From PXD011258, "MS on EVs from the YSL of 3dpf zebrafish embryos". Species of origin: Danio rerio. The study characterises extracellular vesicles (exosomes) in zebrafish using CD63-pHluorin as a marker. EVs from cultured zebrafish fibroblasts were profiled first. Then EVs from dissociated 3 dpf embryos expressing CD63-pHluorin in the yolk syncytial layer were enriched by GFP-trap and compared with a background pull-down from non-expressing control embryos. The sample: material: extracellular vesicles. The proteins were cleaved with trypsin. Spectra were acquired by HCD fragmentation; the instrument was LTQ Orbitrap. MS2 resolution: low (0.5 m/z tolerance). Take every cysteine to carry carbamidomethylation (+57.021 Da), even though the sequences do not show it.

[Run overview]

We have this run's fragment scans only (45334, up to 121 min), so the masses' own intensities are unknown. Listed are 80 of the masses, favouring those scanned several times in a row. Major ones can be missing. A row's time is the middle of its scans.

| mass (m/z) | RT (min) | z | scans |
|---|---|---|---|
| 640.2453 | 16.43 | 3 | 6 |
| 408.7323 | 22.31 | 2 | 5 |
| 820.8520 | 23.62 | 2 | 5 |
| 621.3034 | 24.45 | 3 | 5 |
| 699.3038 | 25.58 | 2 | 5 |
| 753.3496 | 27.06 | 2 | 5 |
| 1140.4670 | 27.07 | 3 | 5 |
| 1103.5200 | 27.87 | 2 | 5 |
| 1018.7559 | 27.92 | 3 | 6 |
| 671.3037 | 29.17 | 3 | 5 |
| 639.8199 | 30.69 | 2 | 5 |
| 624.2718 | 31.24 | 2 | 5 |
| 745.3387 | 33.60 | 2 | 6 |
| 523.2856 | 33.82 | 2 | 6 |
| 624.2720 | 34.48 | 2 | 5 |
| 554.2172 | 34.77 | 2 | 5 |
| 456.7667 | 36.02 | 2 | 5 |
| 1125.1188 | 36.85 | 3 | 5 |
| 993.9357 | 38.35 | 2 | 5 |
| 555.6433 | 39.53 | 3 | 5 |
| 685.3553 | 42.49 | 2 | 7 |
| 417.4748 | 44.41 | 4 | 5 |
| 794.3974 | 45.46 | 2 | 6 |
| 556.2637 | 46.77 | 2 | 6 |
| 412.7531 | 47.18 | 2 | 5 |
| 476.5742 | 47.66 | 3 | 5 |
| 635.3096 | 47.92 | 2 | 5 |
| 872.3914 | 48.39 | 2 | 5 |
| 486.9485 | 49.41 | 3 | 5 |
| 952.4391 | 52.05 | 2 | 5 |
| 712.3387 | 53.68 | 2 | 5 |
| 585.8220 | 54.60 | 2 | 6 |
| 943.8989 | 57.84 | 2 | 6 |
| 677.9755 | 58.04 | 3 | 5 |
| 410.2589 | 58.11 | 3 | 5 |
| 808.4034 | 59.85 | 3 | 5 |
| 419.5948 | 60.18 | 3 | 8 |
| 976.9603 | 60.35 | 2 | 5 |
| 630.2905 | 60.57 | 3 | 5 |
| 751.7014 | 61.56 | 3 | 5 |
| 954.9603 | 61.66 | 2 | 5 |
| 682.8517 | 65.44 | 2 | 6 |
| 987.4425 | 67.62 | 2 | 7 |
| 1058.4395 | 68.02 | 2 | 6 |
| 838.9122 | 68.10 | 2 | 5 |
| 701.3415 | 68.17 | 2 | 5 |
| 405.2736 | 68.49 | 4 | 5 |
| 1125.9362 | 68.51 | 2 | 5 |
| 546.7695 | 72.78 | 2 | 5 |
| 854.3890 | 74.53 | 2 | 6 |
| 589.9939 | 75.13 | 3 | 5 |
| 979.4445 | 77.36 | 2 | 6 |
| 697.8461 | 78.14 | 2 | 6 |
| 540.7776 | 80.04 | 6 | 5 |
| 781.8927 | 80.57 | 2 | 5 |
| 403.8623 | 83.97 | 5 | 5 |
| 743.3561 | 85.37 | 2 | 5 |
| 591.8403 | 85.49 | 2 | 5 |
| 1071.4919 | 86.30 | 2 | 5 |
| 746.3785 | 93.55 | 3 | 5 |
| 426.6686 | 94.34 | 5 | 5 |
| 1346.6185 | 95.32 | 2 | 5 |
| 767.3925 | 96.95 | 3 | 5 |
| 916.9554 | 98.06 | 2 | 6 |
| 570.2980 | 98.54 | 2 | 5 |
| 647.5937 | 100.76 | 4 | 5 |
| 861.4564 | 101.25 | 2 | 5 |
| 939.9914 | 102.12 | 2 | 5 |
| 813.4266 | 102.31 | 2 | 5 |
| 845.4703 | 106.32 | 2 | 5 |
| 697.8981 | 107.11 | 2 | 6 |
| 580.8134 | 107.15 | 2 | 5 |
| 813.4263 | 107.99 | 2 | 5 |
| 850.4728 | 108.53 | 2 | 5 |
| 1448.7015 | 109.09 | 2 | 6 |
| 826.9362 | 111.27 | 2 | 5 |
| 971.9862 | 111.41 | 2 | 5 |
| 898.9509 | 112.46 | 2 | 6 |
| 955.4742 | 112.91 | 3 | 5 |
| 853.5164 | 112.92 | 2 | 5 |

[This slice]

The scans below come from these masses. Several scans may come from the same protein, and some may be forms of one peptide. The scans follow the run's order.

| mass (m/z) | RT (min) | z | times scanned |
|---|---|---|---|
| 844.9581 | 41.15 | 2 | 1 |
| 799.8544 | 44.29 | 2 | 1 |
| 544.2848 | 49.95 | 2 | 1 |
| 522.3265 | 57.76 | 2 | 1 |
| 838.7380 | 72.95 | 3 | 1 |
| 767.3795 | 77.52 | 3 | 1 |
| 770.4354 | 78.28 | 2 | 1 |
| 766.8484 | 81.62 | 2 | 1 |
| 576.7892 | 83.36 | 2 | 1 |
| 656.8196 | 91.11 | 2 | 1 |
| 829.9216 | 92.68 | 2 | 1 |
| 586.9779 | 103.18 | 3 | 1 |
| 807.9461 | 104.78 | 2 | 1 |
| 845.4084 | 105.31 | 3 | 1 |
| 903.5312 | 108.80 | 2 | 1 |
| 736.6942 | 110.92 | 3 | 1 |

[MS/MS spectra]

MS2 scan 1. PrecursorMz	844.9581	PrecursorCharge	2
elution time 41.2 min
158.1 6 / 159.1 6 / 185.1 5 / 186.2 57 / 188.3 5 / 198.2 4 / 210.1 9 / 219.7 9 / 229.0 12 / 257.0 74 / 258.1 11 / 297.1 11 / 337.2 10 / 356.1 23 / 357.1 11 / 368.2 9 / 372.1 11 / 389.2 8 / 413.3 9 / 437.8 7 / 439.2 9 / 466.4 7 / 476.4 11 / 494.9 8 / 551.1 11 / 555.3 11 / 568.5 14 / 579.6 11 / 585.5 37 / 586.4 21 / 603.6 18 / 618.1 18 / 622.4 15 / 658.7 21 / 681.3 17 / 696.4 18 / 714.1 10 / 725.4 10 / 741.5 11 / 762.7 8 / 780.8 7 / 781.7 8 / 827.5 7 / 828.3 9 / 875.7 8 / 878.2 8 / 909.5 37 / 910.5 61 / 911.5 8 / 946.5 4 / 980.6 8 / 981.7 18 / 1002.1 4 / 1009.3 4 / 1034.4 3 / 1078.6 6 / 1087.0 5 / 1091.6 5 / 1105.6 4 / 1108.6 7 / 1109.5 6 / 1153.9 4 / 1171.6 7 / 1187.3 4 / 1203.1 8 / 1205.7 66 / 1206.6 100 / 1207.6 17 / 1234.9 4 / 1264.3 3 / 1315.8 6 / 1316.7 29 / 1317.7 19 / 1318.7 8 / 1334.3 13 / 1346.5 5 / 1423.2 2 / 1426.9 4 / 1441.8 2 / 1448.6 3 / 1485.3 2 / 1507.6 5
Top candidate: NAAVQPQAPVQPVQNK
Estimated probability: 0.99
Source protein: a variant or close relative of Golgi integral membrane protein 4a isoform X1 (golim4a, A0AC58HS17)
Peak annotations:
389.2  y3+
585.5  y5+
909.5  y8+
980.6  y9+
1108.6  y10+
1205.7  y11+
603.6  y11++
186.2  b2+
257.0  b3+
356.1  b4+
372.1  y3-NH3+
696.4  y6-NH3+
1091.6  y10-NH3+
1316.7  y12-NH3+
466.4  b5-H2O+
158.1  a2+
229.0  a3+
681.3  a7+
1109.5  y10+ isotope
1317.7  y12-NH3+ isotope

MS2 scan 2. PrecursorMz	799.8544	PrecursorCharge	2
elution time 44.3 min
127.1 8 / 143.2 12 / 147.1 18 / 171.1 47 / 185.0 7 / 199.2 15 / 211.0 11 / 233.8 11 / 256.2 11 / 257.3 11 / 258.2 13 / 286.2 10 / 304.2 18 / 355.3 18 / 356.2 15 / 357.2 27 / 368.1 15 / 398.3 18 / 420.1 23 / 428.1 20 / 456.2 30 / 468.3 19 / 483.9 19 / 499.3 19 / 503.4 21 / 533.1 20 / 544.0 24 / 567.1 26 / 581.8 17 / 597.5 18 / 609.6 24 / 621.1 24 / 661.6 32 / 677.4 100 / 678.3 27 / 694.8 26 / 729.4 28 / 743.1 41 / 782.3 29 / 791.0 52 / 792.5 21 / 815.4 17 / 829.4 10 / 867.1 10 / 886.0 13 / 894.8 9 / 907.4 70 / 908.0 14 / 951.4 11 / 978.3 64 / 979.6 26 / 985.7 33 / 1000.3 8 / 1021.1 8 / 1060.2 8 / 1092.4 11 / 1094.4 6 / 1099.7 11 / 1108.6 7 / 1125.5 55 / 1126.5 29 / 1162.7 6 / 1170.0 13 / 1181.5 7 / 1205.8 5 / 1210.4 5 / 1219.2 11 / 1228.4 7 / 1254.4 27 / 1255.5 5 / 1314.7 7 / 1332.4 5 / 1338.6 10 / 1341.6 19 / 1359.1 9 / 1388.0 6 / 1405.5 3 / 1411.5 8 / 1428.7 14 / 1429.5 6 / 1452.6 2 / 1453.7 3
Top candidate: VASSEFADDPCSSVK
Estimated probability: 0.99
Source protein: Catenin alpha-2 (Ctnna2, B7ZC77)
Peak annotations:
147.1  y1+
420.1  y4+
677.4  y6+
792.5  y7+
907.4  y8+
978.3  y9+
1125.5  y10+
1254.4  y11+
1341.6  y12+
1428.7  y13+
171.1  b2+
258.2  b3+
621.1  b6+
1452.6  b14+
1108.6  y10-NH3+
1411.5  y13-NH3+
456.2  b5-H2O+
143.2  a2+
791.0  precursor-H2O++
678.3  y6+ isotope
1126.5  y10+ isotope
1255.5  y11+ isotope
1429.5  y13+ isotope

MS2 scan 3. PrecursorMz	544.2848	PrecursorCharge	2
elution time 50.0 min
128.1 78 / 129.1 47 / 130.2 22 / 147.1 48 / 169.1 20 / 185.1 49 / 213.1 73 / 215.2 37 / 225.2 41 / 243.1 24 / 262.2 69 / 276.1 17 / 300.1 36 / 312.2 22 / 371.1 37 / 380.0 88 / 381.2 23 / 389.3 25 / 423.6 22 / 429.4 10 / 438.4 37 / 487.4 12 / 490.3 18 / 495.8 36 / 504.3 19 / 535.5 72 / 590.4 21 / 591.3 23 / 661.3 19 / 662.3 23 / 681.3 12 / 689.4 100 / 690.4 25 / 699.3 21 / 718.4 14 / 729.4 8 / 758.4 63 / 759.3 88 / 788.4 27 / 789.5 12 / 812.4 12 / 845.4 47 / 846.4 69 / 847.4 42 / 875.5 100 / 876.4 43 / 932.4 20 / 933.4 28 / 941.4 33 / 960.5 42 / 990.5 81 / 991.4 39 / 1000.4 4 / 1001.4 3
Top candidate: PDSVGKDIEK
Estimated probability: 0.99
Source protein: Small ribosomal subunit protein eS1 (rps3a, Q6PBY1)
Peak annotations:
147.1  y1+
276.1  y2+
389.3  y3+
504.3  y4+
689.4  y6+
788.4  y7+
875.5  y8+
438.4  y8++
990.5  y9+
495.8  y9++
213.1  b2+
300.1  b3+
699.3  b7+
812.4  b8+
941.4  b9+
429.4  y8-H2O++
681.3  b7-H2O+
185.1  a2+
535.5  precursor-H2O++
690.4  y6+ isotope
789.5  y7+ isotope
876.4  y8+ isotope
991.4  y9+ isotope

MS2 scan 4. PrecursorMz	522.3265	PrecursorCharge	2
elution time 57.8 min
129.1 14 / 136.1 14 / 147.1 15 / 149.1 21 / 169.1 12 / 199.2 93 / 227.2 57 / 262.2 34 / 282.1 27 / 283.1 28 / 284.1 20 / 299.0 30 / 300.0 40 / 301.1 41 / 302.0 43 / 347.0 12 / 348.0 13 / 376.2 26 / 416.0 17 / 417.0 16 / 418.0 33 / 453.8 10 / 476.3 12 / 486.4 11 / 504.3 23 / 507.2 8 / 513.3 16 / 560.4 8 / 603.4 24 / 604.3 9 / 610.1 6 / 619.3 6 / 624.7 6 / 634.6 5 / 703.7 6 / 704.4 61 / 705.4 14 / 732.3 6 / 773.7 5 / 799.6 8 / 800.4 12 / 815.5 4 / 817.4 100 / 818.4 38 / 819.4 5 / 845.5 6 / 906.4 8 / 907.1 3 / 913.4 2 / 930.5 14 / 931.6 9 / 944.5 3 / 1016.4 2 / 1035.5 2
Top candidate: LLITVQTQK
Estimated probability: 0.99
Source protein: Erlin-1 (erlin1, Q58EG2)
Peak annotations:
147.1  y1+
376.2  y3+
504.3  y4+
603.4  y5+
302.0  y5++
704.4  y6+
817.4  y7+
930.5  y8+
227.2  b2+
129.1  y1-H2O+
486.4  y4-H2O+
800.4  y7-NH3+
199.2  a2+
513.3  precursor-H2O++
604.3  y5+ isotope
705.4  y6+ isotope
818.4  y7+ isotope
931.6  y8+ isotope

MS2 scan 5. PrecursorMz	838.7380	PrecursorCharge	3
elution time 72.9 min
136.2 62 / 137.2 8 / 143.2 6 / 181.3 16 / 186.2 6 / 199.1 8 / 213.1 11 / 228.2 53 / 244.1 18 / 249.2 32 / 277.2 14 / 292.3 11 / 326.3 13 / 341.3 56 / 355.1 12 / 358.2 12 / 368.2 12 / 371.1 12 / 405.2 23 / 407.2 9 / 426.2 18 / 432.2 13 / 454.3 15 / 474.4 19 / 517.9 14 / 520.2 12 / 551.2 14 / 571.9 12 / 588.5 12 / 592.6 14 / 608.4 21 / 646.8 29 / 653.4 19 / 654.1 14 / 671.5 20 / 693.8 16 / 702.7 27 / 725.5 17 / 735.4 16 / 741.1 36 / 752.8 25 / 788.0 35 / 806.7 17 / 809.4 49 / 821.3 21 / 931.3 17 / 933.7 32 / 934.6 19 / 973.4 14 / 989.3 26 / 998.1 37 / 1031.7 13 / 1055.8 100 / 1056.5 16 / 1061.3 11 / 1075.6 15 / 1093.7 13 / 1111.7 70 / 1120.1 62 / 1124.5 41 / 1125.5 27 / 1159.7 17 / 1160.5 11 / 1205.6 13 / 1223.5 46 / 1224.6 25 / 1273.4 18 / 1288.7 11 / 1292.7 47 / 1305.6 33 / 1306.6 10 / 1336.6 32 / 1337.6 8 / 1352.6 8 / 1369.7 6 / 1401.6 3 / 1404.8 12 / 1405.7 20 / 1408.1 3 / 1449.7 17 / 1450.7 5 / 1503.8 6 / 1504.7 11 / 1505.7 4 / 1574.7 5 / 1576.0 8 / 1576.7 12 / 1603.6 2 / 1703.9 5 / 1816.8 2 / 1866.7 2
Top candidate: LYQDEYQAVVTEEEKEQISGR
Estimated probability: 0.99
Source protein: Hypoxia up-regulated protein 1 (hyou1, Q7ZUW2)
Peak annotations:
432.2  y4+
1075.6  y9+
1305.6  y11+
653.4  y11++
1404.8  y12+
702.7  y12++
1503.8  y13+
752.8  y13++
1574.7  y14+
788.0  y14++
933.7  y16++
998.1  y17++
1055.8  y18++
277.2  b2+
405.2  b3+
520.2  b4+
646.8  b11-H2O++
249.2  a2+
136.2  imm. Y
1306.6  y11+ isotope

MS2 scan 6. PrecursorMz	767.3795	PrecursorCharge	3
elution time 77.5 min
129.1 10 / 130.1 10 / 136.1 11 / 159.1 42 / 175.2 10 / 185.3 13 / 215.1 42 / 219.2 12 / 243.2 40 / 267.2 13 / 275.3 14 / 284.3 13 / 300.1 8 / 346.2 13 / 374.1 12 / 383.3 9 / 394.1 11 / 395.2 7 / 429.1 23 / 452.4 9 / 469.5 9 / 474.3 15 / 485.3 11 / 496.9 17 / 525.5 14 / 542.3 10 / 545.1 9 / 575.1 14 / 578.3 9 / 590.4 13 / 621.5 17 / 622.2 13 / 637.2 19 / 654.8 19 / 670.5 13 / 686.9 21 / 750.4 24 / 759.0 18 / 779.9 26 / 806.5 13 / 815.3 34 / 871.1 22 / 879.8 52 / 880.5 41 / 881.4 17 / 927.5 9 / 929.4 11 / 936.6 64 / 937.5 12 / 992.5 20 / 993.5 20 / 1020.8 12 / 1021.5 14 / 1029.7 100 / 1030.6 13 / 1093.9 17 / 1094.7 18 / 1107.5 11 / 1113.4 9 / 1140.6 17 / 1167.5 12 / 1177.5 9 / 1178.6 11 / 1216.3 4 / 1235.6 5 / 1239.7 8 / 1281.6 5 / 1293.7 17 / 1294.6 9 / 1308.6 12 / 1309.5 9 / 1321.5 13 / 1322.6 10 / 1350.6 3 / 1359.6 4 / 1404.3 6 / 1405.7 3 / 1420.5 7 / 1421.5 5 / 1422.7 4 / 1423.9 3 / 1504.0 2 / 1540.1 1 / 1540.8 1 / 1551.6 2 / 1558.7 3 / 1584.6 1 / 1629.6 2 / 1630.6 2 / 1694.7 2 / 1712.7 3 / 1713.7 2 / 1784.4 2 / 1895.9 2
Top candidate: IEWLEAHQDADLEEFQAKK
Estimated probability: 0.99
Source protein: Endoplasmic reticulum chaperone BIP (hspa5, Q7SZD3)
Peak annotations:
275.3  y2+
346.2  y3+
474.3  y4+
621.5  y5+
750.4  y6+
992.5  y8+
496.9  y8++
1107.5  y9+
1178.6  y10+
1293.7  y11+
1558.7  y13+
779.9  y13++
815.3  y14++
936.6  y16++
1029.7  y17++
686.9  y17+++
1093.9  y18++
243.2  b2+
429.1  b3+
542.3  b4+
1308.6  b11+
654.8  b11++
129.1  y1-H2O+
806.5  y14-H2O++
871.1  y15-H2O++
927.5  y16-H2O++
1020.8  y17-H2O++
215.1  a2+
879.8  y15++ or y7+
159.1  imm. W
1294.6  y11+ isotope
1309.5  b11+ isotope

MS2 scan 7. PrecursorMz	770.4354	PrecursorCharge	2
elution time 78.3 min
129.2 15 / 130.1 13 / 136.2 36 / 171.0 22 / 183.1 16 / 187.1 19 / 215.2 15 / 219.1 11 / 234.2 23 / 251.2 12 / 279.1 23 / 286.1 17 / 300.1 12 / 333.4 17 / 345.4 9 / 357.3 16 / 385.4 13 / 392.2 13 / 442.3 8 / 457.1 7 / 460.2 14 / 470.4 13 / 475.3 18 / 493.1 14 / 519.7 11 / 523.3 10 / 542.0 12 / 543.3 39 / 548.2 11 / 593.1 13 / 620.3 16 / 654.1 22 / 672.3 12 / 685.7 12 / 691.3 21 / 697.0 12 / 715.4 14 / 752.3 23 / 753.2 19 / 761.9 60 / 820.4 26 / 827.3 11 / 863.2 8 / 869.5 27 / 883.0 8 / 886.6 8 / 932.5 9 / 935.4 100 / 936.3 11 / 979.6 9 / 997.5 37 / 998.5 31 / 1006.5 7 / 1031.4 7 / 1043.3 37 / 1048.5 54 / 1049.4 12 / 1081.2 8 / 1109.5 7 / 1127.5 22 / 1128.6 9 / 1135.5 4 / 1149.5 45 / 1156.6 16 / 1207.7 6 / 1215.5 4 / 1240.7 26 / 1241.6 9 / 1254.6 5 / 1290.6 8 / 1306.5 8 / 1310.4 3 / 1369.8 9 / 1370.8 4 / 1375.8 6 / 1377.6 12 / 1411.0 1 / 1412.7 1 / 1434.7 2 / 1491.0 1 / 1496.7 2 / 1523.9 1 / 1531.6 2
Top candidate: (ac)-KELEEVVQPIVSK
Estimated probability: 0.85
Source protein: Endoplasmic reticulum chaperone BIP (hspa5, Q7SZD3)
Peak annotations:
234.2  y2+
333.4  y3+
543.3  y5+
1127.5  y10+
1240.7  y11+
1369.8  y12+
685.7  y12++
171.0  b1+
300.1  b2+
997.5  b8+
1207.7  b10+
1306.5  b11+
129.2  y1-H2O+
1109.5  y10-H2O+
752.3  b6-H2O+
979.6  b8-H2O+
1375.8  b12-H2O+
385.4  a3+
654.1  b5-NH3+ or b11++
869.5  y8+ or b7+
1128.6  y10+ isotope
1241.6  y11+ isotope
1370.8  y12+ isotope

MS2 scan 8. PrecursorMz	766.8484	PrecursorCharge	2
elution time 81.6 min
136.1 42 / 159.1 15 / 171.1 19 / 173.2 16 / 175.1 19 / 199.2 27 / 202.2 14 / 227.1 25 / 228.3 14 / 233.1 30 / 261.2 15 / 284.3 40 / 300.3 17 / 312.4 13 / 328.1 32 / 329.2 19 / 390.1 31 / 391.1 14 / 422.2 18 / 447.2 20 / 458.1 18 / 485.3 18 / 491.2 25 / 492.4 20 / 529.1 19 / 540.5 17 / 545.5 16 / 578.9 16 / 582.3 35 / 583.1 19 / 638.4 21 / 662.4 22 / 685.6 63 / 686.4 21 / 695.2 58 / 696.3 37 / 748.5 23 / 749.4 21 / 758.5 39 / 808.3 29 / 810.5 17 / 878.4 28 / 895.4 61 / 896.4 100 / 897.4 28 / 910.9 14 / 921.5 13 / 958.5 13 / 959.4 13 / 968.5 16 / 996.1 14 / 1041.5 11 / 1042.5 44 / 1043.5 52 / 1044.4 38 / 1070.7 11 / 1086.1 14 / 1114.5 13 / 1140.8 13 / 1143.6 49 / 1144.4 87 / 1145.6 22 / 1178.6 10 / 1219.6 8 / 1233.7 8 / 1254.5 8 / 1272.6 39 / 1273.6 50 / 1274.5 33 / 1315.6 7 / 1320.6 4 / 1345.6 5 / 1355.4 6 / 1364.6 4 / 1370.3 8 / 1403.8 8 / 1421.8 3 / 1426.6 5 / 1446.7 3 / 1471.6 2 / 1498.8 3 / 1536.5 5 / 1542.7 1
Top candidate: YPQ(deam)TFSIICCSR
Estimated probability: 0.99
Source protein: Cytochrome P450 2AA4 (cyp2aa4, A0A8M1N004)
Peak annotations:
175.1  y1+
422.2  y3+
582.3  y4+
695.2  y5+
808.3  y6+
895.4  y7+
1042.5  y8+
1143.6  y9+
1272.6  y10+
685.6  y11++
261.2  b2+
390.1  b3+
491.2  b4+
638.4  b5+
878.4  y7-NH3+
233.1  a2+
810.5  a7+

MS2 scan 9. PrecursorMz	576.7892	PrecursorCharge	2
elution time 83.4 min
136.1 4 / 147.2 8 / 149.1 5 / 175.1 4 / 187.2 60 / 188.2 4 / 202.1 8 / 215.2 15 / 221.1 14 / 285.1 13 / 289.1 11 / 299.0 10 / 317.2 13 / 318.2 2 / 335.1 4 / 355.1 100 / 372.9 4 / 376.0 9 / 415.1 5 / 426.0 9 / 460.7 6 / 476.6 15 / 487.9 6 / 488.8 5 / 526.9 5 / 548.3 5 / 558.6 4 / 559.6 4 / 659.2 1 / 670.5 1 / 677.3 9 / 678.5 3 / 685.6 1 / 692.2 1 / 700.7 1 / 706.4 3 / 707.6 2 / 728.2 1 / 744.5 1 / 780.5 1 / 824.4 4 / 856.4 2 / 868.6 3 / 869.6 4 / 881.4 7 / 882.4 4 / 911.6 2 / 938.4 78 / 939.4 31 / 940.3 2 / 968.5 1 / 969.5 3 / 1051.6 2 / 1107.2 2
Top candidate: TLGGFEMELR
Estimated probability: 0.99
Source protein: Hypoxia up-regulated protein 1 (hyou1, Q7ZUW2)
Peak annotations:
175.1  y1+
548.3  y4+
677.3  y5+
824.4  y6+
881.4  y7+
938.4  y8+
215.2  b2+
460.7  y8-H2O++
187.2  a2+
678.5  y5+ isotope
882.4  y7+ isotope
939.4  y8+ isotope

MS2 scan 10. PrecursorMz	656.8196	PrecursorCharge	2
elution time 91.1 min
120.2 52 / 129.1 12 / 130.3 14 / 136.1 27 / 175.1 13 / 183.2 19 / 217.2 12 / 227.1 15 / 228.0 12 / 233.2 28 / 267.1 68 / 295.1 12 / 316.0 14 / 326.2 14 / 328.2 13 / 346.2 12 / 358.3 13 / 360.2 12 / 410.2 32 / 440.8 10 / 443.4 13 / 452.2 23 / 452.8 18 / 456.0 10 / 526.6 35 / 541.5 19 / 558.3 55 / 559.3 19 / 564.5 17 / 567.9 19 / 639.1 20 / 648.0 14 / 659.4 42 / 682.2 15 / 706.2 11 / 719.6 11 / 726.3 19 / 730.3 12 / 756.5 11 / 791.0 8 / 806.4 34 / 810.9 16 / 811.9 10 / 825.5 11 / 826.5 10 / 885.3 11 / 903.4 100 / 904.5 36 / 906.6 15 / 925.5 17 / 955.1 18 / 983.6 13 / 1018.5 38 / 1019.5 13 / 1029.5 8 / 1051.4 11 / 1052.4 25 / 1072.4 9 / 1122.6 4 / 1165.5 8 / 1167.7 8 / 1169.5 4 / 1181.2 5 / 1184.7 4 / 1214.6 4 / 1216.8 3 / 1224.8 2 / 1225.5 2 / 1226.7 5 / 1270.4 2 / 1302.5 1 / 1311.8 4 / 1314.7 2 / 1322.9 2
Top candidate: FFDPFTPTNAR
Estimated probability: 0.99
Source protein: Claudin (cldn1, Q90XQ8)
Peak annotations:
175.1  y1+
360.2  y3+
558.3  y5+
659.4  y6+
806.4  y7+
903.4  y8+
452.2  y8++
1018.5  y9+
1165.5  y10+
295.1  b2+
410.2  b3+
267.1  a2+
648.0  precursor-H2O++
559.3  y5+ isotope
904.5  y8+ isotope
1019.5  y9+ isotope

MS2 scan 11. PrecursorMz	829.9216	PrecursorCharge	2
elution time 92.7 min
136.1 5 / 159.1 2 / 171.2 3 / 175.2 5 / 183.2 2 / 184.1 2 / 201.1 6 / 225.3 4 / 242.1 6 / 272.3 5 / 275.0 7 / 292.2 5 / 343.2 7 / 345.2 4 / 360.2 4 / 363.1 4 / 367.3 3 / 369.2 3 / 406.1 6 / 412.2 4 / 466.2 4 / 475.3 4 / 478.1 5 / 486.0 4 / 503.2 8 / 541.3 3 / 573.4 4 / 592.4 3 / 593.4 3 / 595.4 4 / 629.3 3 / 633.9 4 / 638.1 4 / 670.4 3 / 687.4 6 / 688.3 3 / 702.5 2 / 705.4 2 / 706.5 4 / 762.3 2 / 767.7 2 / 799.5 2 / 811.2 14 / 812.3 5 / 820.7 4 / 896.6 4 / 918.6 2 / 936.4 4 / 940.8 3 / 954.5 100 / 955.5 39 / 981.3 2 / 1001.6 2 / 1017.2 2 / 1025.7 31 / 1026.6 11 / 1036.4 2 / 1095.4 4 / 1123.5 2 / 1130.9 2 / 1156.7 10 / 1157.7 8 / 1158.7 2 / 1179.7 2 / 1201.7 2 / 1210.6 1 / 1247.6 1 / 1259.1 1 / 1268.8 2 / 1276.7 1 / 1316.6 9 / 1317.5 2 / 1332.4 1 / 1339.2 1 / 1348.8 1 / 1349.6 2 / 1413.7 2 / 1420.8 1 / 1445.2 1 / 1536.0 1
Top candidate: DLNCMAPGLTIQAVR
Estimated probability: 0.99
Source protein: Erlin-1 (erlin1, Q58EG2)
Peak annotations:
175.2  y1+
345.2  y3+
954.5  y9+
1025.7  y10+
1156.7  y11+
1316.6  y12+
343.2  b3+
503.2  b4+
705.4  b6+
670.4  y6-NH3+
201.1  a2+
475.3  a4+
955.5  y9+ isotope
1026.6  y10+ isotope
1157.7  y11+ isotope
1317.5  y12+ isotope

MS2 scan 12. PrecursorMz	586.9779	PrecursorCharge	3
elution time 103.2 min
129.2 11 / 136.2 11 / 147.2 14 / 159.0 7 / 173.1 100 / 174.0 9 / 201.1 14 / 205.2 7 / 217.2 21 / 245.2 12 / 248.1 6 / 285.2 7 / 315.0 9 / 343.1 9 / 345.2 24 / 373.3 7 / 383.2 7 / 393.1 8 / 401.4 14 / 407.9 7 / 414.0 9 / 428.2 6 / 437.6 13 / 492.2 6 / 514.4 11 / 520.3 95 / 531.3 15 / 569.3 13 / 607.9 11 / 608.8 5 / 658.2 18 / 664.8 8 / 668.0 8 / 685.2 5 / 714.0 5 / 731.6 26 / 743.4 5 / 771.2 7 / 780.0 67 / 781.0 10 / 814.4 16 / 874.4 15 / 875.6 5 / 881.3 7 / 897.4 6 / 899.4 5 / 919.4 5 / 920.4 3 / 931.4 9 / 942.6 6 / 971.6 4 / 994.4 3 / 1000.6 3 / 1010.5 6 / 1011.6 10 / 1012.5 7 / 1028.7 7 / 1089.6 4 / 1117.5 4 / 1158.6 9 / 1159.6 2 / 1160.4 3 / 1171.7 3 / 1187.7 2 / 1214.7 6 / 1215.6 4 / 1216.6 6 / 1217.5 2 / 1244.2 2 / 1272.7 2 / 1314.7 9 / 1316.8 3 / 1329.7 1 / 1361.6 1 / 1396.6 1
Top candidate: TVPFGVFHETIWPTK
Estimated probability: 0.99
Source protein: Cytochrome P450 2AA4 (cyp2aa4, A0A8M1N004)
Peak annotations:
147.2  y1+
248.1  y2+
345.2  y3+
531.3  y4+
373.3  y6++
874.4  y7+
437.6  y7++
1011.6  y8+
1158.6  y9+
1314.7  y11+
658.2  y11++
731.6  y12++
780.0  y13++
520.3  y13+++
201.1  b2+
129.2  y1-H2O+
173.1  a2+
159.0  imm. W
875.6  y7+ isotope
1012.5  y8+ isotope
1159.6  y9+ isotope

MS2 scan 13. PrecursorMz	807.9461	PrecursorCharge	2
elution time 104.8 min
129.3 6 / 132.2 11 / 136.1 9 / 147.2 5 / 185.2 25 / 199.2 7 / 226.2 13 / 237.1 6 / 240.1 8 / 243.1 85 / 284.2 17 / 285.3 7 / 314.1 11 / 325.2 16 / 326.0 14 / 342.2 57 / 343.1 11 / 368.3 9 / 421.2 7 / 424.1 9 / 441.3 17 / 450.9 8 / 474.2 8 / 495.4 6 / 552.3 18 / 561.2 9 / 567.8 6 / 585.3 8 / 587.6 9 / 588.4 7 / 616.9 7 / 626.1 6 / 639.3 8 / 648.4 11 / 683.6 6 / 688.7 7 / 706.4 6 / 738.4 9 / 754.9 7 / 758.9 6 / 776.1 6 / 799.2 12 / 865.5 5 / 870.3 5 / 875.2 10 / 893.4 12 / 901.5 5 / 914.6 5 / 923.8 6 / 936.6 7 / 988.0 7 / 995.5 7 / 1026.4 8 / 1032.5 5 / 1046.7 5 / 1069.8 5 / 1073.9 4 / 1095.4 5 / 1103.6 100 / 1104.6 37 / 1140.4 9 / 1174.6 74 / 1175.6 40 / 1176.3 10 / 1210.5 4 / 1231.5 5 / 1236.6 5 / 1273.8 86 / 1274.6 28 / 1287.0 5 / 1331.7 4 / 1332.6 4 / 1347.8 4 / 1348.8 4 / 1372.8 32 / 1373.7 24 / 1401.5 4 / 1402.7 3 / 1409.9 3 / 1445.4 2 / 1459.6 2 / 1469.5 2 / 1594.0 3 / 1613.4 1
Top candidate: NQVVAPLTEELVFR
Estimated probability: 0.90
Source protein: CAAX prenyl protease 2 (rce1a, E7FA75)
Peak annotations:
421.2  y3+
893.4  y7+
1103.6  y9+
552.3  y9++
1174.6  y10+
1273.8  y11+
1372.8  y12+
243.1  b2+
342.2  b3+
441.3  b4+
226.2  b2-NH3+
325.2  b3-NH3+
424.1  b4-NH3+
314.1  a3+
799.2  precursor-H2O++
1104.6  y9+ isotope
1175.6  y10+ isotope
1274.6  y11+ isotope
1373.7  y12+ isotope

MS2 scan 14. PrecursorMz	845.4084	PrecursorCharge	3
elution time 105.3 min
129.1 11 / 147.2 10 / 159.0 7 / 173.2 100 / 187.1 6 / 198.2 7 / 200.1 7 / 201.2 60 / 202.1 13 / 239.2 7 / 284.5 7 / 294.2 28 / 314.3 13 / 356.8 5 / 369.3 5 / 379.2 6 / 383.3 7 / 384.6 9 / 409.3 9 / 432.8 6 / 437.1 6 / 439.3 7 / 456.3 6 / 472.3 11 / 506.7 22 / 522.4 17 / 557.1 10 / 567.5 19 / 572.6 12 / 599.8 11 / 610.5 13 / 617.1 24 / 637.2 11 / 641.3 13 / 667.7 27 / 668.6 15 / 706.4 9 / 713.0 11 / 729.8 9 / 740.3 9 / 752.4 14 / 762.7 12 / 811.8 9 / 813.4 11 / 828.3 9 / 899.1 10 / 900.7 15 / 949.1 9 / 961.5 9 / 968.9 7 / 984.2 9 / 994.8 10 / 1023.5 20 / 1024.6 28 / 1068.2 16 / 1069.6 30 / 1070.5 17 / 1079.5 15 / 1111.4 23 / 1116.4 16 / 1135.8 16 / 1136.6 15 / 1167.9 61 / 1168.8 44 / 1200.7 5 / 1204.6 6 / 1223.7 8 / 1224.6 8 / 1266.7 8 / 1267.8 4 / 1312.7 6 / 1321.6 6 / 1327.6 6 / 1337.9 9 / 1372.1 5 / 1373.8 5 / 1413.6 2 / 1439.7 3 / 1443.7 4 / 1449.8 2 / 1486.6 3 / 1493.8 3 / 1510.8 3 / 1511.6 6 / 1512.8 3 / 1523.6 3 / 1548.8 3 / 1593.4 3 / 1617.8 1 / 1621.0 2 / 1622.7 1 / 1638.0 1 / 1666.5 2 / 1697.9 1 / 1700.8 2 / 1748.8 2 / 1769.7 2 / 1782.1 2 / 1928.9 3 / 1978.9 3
Top candidate: TVLSANAEHTAQIEGLM(ox)DDIDFK
Estimated probability: 0.99
Source protein: Hypoxia up-regulated protein 1 (hyou1, Q7ZUW2)
Peak annotations:
147.2  y1+
294.2  y2+
409.3  y3+
522.4  y4+
637.2  y5+
752.4  y6+
506.7  y8++
1069.6  y9+
599.8  y10++
1439.7  y12+
1510.8  y13+
1748.8  y15+
1111.4  y20++
1167.9  y21++
811.8  y22+++
201.2  b2+
314.3  b3+
472.3  b5+
1024.6  b10+
1223.7  b12+
129.1  y1-H2O+
1493.8  y13-NH3+
383.3  b4-H2O+
173.2  a2+
1070.5  y9+ isotope
1224.6  b12+ isotope

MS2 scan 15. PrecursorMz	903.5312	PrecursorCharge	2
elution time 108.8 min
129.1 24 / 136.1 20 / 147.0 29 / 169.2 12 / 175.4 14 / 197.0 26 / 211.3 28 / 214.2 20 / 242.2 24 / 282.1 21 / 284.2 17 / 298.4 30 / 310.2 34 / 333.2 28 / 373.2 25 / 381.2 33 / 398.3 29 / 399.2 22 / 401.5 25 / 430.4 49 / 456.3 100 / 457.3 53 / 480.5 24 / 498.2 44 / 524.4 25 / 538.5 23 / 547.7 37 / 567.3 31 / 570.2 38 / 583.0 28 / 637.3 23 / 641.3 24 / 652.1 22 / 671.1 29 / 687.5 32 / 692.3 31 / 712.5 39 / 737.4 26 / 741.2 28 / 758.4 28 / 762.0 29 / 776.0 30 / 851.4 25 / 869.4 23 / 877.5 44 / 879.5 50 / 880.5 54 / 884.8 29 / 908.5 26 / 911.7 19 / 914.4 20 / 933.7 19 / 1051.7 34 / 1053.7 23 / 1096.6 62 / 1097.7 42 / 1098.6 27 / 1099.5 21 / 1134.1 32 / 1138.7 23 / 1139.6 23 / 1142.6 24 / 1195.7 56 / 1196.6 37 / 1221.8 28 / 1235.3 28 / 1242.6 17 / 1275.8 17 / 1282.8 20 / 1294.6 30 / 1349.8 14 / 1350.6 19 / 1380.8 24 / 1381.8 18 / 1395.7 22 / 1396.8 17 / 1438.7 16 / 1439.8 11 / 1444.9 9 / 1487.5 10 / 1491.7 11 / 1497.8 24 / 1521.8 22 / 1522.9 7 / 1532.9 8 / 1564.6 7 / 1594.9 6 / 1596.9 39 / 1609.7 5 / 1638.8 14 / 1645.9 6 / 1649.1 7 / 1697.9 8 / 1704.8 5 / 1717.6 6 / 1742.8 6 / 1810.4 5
Top candidate: LPVTTVVGCPINVPLVK
Estimated probability: 0.99
Source protein: Acyltransferase (mogat3b, A2BHM7)
Peak annotations:
147.0  y1+
456.3  y4+
879.5  y8+
1096.6  y10+
1195.7  y11+
1294.6  y12+
1395.7  y13+
310.2  b3+
1350.6  b13+
129.1  y1-H2O+
692.3  b7-H2O+
282.1  a3+
1097.7  y10+ isotope
1196.6  y11+ isotope
1396.8  y13+ isotope

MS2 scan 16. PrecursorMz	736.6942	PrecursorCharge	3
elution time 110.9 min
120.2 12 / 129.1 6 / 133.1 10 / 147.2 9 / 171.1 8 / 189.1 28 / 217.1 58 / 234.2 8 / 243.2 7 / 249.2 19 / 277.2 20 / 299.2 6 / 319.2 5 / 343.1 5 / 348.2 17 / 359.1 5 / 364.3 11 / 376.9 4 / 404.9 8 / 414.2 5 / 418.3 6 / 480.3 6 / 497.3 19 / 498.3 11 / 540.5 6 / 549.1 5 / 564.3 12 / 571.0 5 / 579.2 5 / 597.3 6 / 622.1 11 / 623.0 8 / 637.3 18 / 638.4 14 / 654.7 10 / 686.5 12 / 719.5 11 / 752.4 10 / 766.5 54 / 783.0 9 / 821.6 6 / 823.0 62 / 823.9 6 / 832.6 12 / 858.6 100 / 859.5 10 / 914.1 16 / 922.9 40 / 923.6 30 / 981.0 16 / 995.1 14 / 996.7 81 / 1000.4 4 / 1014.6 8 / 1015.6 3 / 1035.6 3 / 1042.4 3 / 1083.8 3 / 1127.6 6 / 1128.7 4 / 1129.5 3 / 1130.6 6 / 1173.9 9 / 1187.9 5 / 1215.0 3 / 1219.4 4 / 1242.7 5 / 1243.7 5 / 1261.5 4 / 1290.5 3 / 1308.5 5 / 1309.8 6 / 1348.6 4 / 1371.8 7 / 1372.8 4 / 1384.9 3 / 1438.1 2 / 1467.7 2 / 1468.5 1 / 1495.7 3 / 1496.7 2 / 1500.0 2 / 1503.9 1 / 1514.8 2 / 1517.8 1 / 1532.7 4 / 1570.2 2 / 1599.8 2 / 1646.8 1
Top candidate: SEFEALCEDLFDRVPGPVK
Estimated probability: 0.99
Source protein: Hypoxia up-regulated protein 1 (hyou1, Q7ZUW2)
Peak annotations:
147.2  y1+
497.3  y5+
249.2  y5++
752.4  y7+
1014.6  y9+
1127.6  y10+
1242.7  y11+
622.1  y11++
1371.8  y12+
686.5  y12++
766.5  y13++
823.0  y14++
858.6  y15++
922.9  y16++
996.7  y17++
217.1  b2+
364.3  b3+
564.3  b5+
129.1  y1-H2O+
480.3  y5-NH3+
914.1  y16-H2O++
189.1  a2+
120.2  imm. F
1015.6  y9+ isotope
1128.7  y10+ isotope
1243.7  y11+ isotope
1372.8  y12+ isotope

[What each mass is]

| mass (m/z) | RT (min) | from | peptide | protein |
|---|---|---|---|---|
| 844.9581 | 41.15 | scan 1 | NAAVQPQAPVQPVQNK | a variant or close relative of golim4a |
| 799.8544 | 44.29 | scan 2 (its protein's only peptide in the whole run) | VASSEFADDPCSSVK | Ctnna2 (rests on one peptide) |
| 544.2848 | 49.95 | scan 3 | PDSVGKDIEK | rps3a |
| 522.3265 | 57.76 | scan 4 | LLITVQTQK | erlin1 |
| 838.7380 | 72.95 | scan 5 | LYQDEYQAVVTEEEKEQISGR | hyou1 |
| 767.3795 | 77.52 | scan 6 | IEWLEAHQDADLEEFQAKK | hspa5 |
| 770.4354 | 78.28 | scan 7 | (ac)-KELEEVVQPIVSK | hspa5 |
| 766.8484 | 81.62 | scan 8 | YPQ(deam)TFSIICCSR | cyp2aa4 |
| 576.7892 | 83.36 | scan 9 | TLGGFEMELR | hyou1 |
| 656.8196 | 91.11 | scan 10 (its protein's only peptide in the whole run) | FFDPFTPTNAR | cldn1 (rests on one peptide) |
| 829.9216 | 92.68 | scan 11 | DLNCMAPGLTIQAVR | erlin1 |
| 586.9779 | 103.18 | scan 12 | TVPFGVFHETIWPTK | cyp2aa4 |
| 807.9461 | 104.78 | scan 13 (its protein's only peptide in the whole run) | NQVVAPLTEELVFR | rce1a (rests on one peptide) |
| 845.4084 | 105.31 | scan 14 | TVLSANAEHTAQIEGLM(ox)DDIDFK | hyou1 |
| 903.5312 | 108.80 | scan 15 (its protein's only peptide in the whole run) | LPVTTVVGCPINVPLVK | mogat3b (rests on one peptide) |
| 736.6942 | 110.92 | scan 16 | SEFEALCEDLFDRVPGPVK | hyou1 |

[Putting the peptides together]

- Scans 4 and 11: 2 peptides of Erlin-1 (erlin1, Q58EG2). These scans cover residues 155-169 and 193-201 of its 342 residues.
- Scans 5, 9, 14 and 16: 4 peptides of Hypoxia up-regulated protein 1 (hyou1, Q7ZUW2). These scans cover residues 261-270, 308-330, 336-354 and 735-755 of its 980 residues.
- Scans 6 and 7: 2 peptides of Endoplasmic reticulum chaperone BIP (hspa5, Q7SZD3). These scans cover residues 600-631 of its 650 residues.
- Scans 8 and 12: 2 peptides of Cytochrome P450 2AA4 (cyp2aa4, A0A8M1N004). These scans cover residues 367-381 and 484-495 of its 499 residues.